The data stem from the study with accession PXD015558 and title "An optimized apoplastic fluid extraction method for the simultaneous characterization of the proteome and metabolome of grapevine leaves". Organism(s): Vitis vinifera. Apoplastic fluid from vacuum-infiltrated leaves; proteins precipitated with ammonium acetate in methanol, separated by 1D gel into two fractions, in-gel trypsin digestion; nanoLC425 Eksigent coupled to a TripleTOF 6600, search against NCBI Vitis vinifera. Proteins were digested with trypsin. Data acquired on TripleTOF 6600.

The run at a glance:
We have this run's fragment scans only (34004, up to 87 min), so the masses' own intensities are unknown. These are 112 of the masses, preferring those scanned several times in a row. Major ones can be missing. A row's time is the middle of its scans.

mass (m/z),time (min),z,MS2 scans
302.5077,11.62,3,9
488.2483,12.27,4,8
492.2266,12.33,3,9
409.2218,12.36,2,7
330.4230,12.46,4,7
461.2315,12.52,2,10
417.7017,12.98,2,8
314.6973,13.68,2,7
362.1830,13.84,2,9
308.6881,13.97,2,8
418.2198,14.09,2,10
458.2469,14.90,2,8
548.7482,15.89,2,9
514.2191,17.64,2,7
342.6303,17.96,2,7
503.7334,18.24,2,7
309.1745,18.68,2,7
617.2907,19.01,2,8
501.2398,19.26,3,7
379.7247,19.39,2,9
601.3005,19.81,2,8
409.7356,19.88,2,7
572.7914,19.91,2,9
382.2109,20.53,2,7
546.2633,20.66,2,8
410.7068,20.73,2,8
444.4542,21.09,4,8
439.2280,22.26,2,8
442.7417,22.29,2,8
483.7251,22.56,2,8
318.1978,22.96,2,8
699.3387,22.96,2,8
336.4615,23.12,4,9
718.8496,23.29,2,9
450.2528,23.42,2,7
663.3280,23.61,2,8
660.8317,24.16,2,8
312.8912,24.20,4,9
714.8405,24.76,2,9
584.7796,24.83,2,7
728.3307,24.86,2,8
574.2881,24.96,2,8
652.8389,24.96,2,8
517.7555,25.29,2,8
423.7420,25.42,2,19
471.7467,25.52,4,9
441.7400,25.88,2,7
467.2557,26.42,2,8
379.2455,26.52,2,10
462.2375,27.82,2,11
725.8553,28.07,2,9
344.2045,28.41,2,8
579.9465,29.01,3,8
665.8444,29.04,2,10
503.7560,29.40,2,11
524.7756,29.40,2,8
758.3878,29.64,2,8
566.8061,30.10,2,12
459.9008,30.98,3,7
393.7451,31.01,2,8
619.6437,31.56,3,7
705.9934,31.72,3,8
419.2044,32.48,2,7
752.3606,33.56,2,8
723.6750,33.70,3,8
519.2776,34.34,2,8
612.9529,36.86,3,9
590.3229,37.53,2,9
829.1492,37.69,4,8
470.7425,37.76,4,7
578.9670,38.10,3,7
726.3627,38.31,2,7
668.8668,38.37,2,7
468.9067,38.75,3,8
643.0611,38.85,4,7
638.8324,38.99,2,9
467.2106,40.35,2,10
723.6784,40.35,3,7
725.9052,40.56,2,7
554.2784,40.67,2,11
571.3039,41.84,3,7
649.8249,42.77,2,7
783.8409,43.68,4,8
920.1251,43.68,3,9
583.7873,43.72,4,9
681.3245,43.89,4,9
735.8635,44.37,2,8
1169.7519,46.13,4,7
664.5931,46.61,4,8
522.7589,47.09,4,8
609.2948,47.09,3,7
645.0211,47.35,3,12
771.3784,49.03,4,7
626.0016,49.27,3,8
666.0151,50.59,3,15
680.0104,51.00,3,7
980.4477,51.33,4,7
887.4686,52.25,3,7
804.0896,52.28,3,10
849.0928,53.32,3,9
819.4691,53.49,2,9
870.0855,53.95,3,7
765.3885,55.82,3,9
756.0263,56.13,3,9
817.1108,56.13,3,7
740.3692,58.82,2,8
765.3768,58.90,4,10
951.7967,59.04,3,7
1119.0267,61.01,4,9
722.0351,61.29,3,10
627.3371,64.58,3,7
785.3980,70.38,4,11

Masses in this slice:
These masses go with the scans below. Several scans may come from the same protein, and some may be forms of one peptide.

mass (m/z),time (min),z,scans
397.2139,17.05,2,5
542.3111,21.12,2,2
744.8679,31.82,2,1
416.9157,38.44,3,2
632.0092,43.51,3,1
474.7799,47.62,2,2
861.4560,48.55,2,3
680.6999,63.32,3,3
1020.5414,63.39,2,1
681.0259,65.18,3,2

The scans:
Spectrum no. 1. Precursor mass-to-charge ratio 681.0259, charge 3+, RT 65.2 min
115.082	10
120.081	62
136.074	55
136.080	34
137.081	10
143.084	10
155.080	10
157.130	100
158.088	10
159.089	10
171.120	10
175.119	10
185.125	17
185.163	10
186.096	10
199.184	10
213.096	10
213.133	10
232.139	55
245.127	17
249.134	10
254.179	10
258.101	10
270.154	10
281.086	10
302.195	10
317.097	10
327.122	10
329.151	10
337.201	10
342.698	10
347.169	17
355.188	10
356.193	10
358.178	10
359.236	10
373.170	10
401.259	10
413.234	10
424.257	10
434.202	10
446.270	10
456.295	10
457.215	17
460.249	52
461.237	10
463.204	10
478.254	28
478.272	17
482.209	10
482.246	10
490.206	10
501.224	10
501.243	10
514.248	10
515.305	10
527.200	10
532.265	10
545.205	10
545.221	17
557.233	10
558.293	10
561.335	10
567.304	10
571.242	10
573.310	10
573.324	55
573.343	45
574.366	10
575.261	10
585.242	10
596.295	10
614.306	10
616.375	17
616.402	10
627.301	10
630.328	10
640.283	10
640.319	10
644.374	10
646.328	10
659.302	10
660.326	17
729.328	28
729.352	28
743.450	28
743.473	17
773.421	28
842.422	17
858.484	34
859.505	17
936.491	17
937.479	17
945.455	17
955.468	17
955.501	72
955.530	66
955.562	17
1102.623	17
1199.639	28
Ions assigned: {"175.119": "y1 +R", "232.139": "y2 +G", "347.169": "y3 +N(deam)", "460.249": "y4 +I", "573.343": "y5 +L", "743.450": "y7 +GL", "858.484": "y8 +D", "955.530": "y9 +P", "478.272": "y9 2+", "1102.623": "y10 +F", "1199.639": "y11 +P", "185.125": "b2 +AI", "413.234": "b4 +LD", "614.306": "b7 +GGS", "729.352": "b8 +D", "842.422": "b9 +L", "158.088": "y1-NH3", "937.479": "y9-H2O", "596.295": "b7-H2O", "157.130": "a2", "373.170": "internal-GSDL", "457.215": "internal-PFPD", "120.081": "F immonium"}
Possible peptides:
1) AILDGGSDLPFPDGLLIN(deam)GR (confidence 99%)
Source protein: L-ascorbate oxidase-like (VitviT2T_017778, A0ABY9CVG5)

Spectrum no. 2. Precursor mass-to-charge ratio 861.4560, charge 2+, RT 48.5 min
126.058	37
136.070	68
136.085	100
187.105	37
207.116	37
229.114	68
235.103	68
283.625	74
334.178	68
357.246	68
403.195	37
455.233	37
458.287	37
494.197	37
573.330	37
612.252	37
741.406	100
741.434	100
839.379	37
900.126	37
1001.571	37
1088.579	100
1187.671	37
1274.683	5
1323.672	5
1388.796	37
Ions assigned: {"357.246": "y3 +PLK", "458.287": "y4 +T", "573.330": "y5 +D", "741.406": "y7 +PA", "1001.571": "y9 +FI", "1088.579": "y10 +S", "1187.671": "y11 +V", "1274.683": "y12 +S", "1388.796": "y13 +N", "235.103": "b2 +YA", "334.178": "b3 +V", "136.070": "a1", "207.116": "a2", "187.105": "internal-SV"}
Possible peptides:
1) YAVNSVSFIPADTPLK (confidence 99%)
Source protein: L-ascorbate oxidase-like (VitviT2T_017778, A0ABY9CVG5)

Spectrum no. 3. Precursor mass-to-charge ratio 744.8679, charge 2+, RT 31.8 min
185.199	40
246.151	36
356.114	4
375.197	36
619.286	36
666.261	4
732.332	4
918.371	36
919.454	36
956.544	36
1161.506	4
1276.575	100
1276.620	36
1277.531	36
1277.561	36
Ions assigned: {"246.151": "y2 +AR", "375.197": "y3 +E", "619.286": "y5 +ED", "732.332": "y6 +L", "1161.506": "y10", "1276.575": "y11 +D", "1277.561": "y11 isotope"}
Possible peptides:
1) IVDDQSVLEDEAR (confidence 99%)
Source protein: Putative fructokinase-4 (VvCHDp000963, A0A438I5H5)

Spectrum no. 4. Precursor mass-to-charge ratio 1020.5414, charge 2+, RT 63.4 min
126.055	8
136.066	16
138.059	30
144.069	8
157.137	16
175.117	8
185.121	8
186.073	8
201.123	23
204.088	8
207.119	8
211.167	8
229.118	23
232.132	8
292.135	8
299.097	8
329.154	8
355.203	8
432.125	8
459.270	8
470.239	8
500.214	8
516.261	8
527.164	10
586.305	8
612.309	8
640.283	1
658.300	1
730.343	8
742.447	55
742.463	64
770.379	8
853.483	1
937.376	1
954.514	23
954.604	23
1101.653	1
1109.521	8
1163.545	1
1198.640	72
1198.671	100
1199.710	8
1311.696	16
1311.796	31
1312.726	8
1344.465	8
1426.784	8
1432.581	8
Compared with scan 1, this peptide measures about 0.99 Da lighter. Shared peaks include that scan's y1 and y2. Moved by the same mass: that scan's y4 to 459.270, y7 to 742.463, y11 to 1198.671.
Ions assigned: {"175.117": "y1 +R", "232.132": "y2 +G", "459.270": "y4 +IN", "742.463": "y7 +GLL", "954.514": "y9 +PD", "1198.671": "y11 +PF", "1311.696": "y12 +L", "1426.784": "y13 +D", "329.154": "y3-NH3", "157.137": "a2"}
Possible peptides:
1) AILDGGSDLPFPDGLLINGR (confidence 90%)
Source protein: L-ascorbate oxidase-like (VitviT2T_017778, A0ABY9CVG5)

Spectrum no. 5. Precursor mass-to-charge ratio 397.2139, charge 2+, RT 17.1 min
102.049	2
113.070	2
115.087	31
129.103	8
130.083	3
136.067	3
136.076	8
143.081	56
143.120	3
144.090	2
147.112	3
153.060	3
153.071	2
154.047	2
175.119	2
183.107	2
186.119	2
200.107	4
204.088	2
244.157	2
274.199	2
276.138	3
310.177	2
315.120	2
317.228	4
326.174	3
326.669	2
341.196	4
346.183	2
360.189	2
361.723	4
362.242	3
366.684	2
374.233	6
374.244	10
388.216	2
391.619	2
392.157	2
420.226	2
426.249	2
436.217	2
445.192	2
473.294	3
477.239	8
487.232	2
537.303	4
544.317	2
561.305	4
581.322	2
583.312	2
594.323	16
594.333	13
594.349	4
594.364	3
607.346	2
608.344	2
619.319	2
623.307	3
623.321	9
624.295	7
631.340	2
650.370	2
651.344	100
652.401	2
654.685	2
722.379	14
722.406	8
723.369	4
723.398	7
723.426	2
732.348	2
Ions assigned: {"147.112": "y1 +K", "374.244": "y4 +GGI", "537.303": "y5 +Y", "594.323": "y6 +G", "651.344": "y7 +G", "326.174": "y7 2+", "722.379": "y8 +A", "143.081": "b2 +AA", "200.107": "b3 +G", "129.103": "y1-H2O", "130.083": "y1-NH3", "115.087": "a2", "388.216": "precursor-H2O 2+", "136.076": "Y immonium", "326.669": "y7 2+ isotope"}
Possible peptides:
1) AAGGYGGIK (confidence 99%)
Source protein: L-ascorbate oxidase-like (VitviT2T_017778, A0ABY9CVG5)

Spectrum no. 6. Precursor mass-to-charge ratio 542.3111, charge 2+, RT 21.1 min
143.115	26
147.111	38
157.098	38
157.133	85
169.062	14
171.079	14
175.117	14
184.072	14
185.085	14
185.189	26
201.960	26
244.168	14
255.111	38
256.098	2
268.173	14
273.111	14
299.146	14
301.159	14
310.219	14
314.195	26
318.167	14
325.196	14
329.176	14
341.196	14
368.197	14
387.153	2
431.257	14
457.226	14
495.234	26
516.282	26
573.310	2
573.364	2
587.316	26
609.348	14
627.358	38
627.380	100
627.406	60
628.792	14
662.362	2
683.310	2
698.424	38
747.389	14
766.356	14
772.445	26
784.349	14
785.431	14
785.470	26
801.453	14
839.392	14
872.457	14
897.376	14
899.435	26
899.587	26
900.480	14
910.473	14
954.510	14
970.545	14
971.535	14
Ions assigned: {"147.111": "y1 +K", "318.167": "y3 +NG", "431.257": "y4 +I", "627.380": "y6 +PV", "314.195": "y6 2+", "698.424": "y7 +A", "785.470": "y8 +S", "970.545": "y10 +AN", "457.226": "b5", "301.159": "y3-NH3", "341.196": "y7-NH3 2+", "368.197": "b4-H2O", "157.133": "a2", "971.535": "y10 isotope"}
Possible peptides:
1) LANSAPVINGK (confidence 99%)
Source protein: L-ascorbate oxidase-like (VitviT2T_017778, A0ABY9CVG5)

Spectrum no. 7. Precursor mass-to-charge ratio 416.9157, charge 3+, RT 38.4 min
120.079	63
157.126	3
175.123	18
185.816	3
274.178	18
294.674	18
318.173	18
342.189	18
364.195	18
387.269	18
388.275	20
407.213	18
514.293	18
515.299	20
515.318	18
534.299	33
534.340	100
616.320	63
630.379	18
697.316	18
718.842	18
Ions assigned: {"175.123": "y1 +R", "274.178": "y2 +V", "387.269": "y3 +L", "534.340": "y4 +F", "616.320": "b6", "120.079": "F immonium"}
Possible peptides:
1) TAKDSLVFLVR (confidence 90%)
Source protein: Carboxypeptidase (VitviT2T_022066, A0ABY9D8V1)

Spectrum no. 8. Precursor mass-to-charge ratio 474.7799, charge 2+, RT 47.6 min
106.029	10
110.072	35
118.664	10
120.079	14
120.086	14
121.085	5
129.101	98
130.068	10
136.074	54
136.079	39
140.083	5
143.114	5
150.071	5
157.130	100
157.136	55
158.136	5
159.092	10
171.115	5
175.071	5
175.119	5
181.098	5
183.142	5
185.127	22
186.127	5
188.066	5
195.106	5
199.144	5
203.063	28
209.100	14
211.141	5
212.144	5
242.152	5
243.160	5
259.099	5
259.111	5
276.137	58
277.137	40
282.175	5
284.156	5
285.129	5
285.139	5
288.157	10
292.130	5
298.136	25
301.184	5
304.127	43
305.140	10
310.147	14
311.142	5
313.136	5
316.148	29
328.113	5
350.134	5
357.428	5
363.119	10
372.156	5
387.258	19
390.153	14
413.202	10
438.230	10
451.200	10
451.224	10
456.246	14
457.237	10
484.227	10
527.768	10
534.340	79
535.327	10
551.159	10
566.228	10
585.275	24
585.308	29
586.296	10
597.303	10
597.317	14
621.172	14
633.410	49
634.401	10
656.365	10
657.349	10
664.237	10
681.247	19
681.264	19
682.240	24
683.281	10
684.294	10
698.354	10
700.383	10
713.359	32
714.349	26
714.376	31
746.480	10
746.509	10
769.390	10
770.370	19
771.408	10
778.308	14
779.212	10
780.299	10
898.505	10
Compared with scan 7, this peptide measures about 300.18 Da lighter. Shared peaks include scan 7's y1 and y4. Shifted by that mass: that scan's b6 to 316.148 (b3 here).
Ions assigned: {"175.119": "y1 +R", "387.258": "y3 +LV", "534.340": "y4 +F", "633.410": "y5 +V", "746.480": "y6 +L", "203.063": "b2 +DS", "316.148": "b3 +L", "298.136": "b3-H2O", "657.349": "b6-H2O", "175.071": "a2", "288.157": "a3", "120.079": "F immonium"}
Possible peptides:
1) DSLVFLVR (confidence 99%)
Source protein: Carboxypeptidase (VitviT2T_022066, A0ABY9D8V1)

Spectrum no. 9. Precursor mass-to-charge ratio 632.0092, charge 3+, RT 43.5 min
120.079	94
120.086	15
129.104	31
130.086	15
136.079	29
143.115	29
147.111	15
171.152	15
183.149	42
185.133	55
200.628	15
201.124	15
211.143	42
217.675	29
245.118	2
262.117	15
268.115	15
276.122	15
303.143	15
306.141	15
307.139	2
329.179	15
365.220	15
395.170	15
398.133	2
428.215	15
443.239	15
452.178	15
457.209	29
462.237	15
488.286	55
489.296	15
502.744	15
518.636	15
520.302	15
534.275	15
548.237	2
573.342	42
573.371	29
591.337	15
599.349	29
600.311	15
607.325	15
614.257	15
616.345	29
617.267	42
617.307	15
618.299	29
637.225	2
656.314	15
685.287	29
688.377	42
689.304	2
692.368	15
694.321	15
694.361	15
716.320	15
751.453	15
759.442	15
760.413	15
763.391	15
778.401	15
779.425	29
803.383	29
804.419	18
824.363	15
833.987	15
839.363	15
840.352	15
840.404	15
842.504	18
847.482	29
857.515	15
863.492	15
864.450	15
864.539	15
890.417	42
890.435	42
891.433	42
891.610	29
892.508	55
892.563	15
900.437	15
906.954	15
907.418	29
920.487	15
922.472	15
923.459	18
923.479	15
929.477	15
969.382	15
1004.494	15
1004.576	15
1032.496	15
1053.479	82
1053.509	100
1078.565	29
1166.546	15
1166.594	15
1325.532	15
Ions assigned: -
Possible peptides: no reliable match

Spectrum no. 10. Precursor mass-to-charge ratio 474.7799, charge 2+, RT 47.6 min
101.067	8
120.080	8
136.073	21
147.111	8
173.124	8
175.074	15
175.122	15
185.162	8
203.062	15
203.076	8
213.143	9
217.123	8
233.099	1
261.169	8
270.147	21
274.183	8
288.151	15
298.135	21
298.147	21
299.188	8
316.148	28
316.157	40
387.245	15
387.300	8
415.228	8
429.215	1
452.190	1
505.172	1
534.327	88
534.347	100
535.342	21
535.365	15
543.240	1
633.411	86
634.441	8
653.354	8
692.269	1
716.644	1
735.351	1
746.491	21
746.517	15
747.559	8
Same precursor as scan 8 and at about the same time. Recurring here: scan 8's b2, b3, y1, y4, y5 and y6.
Ions assigned: {"175.122": "y1 +R", "274.183": "y2 +V", "534.347": "y4 +FL", "633.411": "y5 +V", "746.491": "y6 +L", "203.062": "b2 +DS", "316.148": "b3 +L", "415.228": "b4 +V", "298.135": "b3-H2O", "175.074": "a2", "288.151": "a3", "120.080": "F immonium", "535.342": "y4 isotope"}
Possible peptides:
1) DSLVFLVR (confidence 99%)
Source protein: Carboxypeptidase (VitviT2T_022066, A0ABY9D8V1)

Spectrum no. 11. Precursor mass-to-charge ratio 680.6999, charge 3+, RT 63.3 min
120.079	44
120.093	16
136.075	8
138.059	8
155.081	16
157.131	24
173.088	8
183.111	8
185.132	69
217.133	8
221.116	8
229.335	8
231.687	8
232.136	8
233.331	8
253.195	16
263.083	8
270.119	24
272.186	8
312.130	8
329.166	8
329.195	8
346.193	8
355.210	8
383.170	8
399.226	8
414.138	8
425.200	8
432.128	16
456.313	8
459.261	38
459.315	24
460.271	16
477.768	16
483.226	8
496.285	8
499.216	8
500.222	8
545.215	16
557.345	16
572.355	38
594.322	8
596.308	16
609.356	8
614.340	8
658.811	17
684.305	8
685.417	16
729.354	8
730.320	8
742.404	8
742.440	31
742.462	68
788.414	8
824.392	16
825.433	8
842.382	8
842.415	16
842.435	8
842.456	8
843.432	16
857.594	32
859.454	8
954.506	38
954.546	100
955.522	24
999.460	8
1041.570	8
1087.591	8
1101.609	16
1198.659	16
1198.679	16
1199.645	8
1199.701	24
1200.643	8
Same neutral mass as scan 4, at another charge and at about the same time. Shared peaks include scan 4's y2, y4, y7 and y11.
Ions assigned: {"232.136": "y2 +GR", "346.193": "y3 +N", "459.261": "y4 +I", "572.355": "y5 +L", "685.417": "y6 +L", "742.462": "y7 +G", "954.546": "y9 +PD", "477.768": "y9 2+", "1101.609": "y10 +F", "1198.659": "y11 +P", "185.132": "b2 +AI", "614.340": "b7", "729.354": "b8 +D", "842.435": "b9 +L", "329.166": "y3-NH3", "596.308": "b7-H2O", "824.392": "b9-H2O", "157.131": "a2", "399.226": "internal-ILDG", "496.285": "internal-PDGLL", "609.356": "internal-PDGLLI", "120.079": "F immonium", "460.271": "y4 isotope", "1199.645": "y11 isotope", "1200.643": "y11 2nd isotope"}
Possible peptides:
1) AILDGGSDLPFPDGLLINGR (confidence 99%)
Source protein: L-ascorbate oxidase-like (VitviT2T_017778, A0ABY9CVG5)

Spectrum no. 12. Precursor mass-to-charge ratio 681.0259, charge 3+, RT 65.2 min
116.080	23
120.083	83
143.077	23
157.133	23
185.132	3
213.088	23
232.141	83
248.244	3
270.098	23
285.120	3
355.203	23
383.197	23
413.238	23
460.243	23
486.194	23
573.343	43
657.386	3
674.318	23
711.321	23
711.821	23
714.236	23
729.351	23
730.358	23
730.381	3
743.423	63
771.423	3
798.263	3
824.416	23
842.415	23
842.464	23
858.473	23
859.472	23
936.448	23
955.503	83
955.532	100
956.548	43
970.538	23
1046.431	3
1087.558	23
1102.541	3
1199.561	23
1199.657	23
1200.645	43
The same precursor as scan 1 and at about the same time. The peaks in common include scan 1's b8, b9, y2, y4, y5, y8, y9 and y11.
Ions assigned: {"232.141": "y2 +GR", "460.243": "y4 +IN(deam)", "573.343": "y5 +L", "743.423": "y7 +GL", "858.473": "y8 +D", "955.532": "y9 +P", "1199.657": "y11 +PF", "185.132": "b2 +AI", "413.238": "b4 +LD", "729.351": "b8", "842.415": "b9 +L", "711.321": "b8-H2O", "824.416": "b9-H2O", "157.133": "a2", "213.088": "internal-PD", "383.197": "internal-PDGL", "120.083": "F immonium", "859.472": "y8 isotope", "956.548": "y9 isotope"}
Possible peptides:
1) AILDGGSDLPFPDGLLIN(deam)GR (confidence 98%)
Source protein: L-ascorbate oxidase-like (VitviT2T_017778, A0ABY9CVG5)

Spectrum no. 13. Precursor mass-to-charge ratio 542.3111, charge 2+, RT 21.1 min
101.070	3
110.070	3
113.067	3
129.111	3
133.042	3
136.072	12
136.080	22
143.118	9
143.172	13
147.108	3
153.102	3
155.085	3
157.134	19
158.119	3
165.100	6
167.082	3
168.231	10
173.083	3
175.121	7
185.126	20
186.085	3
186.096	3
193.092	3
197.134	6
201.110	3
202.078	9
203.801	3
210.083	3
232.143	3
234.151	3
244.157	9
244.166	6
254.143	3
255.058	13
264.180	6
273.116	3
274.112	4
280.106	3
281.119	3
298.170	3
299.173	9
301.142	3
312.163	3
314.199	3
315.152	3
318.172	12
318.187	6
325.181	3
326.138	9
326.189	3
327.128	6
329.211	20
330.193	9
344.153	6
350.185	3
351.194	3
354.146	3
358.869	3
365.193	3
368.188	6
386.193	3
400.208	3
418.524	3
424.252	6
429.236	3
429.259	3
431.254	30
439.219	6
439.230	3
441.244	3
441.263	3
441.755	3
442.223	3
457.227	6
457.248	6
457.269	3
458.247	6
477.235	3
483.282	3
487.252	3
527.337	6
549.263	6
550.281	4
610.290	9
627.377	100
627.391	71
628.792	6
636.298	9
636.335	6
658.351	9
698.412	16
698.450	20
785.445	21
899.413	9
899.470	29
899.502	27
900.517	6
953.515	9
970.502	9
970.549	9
The same precursor as scan 6 and at about the same time. Shared peaks include that scan's y1, y3, y4, y6, y6 2+, y7 and y10.
Ions assigned: {"147.108": "y1 +K", "318.172": "y3 +NG", "431.254": "y4 +I", "627.377": "y6 +PV", "314.199": "y6 2+", "698.412": "y7 +A", "785.445": "y8 +S", "899.502": "y9 +N", "970.549": "y10 +A", "185.126": "b2 +LA", "299.173": "b3 +N", "386.193": "b4 +S", "457.248": "b5 +A", "301.142": "y3-NH3", "441.244": "y9-H2O 2+", "441.755": "y9-NH3 2+", "953.515": "y10-NH3", "477.235": "y10-NH3 2+", "368.188": "b4-H2O", "439.230": "b5-H2O", "636.335": "b7-NH3", "157.134": "a2", "429.236": "a5", "273.116": "internal-ANS", "344.153": "internal-ANSA", "424.252": "internal-PVIN", "900.517": "y9 isotope"}
Possible peptides:
1) LANSAPVINGK (confidence 99%)
Source protein: L-ascorbate oxidase-like (VitviT2T_017778, A0ABY9CVG5)

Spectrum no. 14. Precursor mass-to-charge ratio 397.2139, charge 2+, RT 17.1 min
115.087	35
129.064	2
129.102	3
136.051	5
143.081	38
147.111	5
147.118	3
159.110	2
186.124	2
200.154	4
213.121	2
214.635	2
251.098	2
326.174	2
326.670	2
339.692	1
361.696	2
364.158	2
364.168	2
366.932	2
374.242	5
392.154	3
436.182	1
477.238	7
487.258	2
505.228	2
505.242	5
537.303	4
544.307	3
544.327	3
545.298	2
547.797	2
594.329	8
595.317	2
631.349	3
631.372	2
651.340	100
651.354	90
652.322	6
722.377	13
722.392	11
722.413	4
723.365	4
Same precursor as scan 5 and at about the same time. The peaks in common include that scan's b2, y1, y4, y5, y6, y7, y7 2+ and y8.
Ions assigned: {"147.111": "y1 +K", "374.242": "y4 +GGI", "537.303": "y5 +Y", "594.329": "y6 +G", "651.340": "y7 +G", "326.174": "y7 2+", "722.377": "y8 +A", "361.696": "y8 2+", "143.081": "b2 +AA", "129.102": "y1-H2O", "115.087": "a2", "129.064": "internal-AG"}
Possible peptides:
1) AAGGYGGIK (confidence 99%)
Source protein: L-ascorbate oxidase-like (VitviT2T_017778, A0ABY9CVG5)

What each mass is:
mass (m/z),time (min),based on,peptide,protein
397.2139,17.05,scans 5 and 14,AAGGYGGIK,L-ascorbate oxidase-like (A0ABY9CVG5)
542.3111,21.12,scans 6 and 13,LANSAPVINGK,L-ascorbate oxidase-like (A0ABY9CVG5)
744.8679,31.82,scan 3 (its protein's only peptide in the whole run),IVDDQSVLEDEAR,Putative fructokinase-4 (A0A438I5H5) (rests on one peptide)
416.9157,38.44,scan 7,TAKDSLVFLVR,Carboxypeptidase (A0ABY9D8V1)
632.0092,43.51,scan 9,not assigned,-
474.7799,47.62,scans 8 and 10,DSLVFLVR,Carboxypeptidase (A0ABY9D8V1)
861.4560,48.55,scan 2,YAVNSVSFIPADTPLK,L-ascorbate oxidase-like (A0ABY9CVG5)
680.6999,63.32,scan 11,AILDGGSDLPFPDGLLINGR,L-ascorbate oxidase-like (A0ABY9CVG5)
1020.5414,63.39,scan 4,AILDGGSDLPFPDGLLINGR,L-ascorbate oxidase-like (A0ABY9CVG5)
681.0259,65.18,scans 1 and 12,AILDGGSDLPFPDGLLIN(deam)GR,L-ascorbate oxidase-like (A0ABY9CVG5)

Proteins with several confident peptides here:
- Scans 1, 2, 4, 5, 6, 11, 12, 13 and 14: 4 peptides of L-ascorbate oxidase-like (VitviT2T_017778, A0ABY9CVG5). These scans cover residues 134-142, 177-196, 352-362 and 365-380 of its 541 residues.
- Scans 7, 8 and 10: 2 peptides of Carboxypeptidase (VitviT2T_022066, A0ABY9D8V1). These scans cover residues 162-172 of its 473 residues.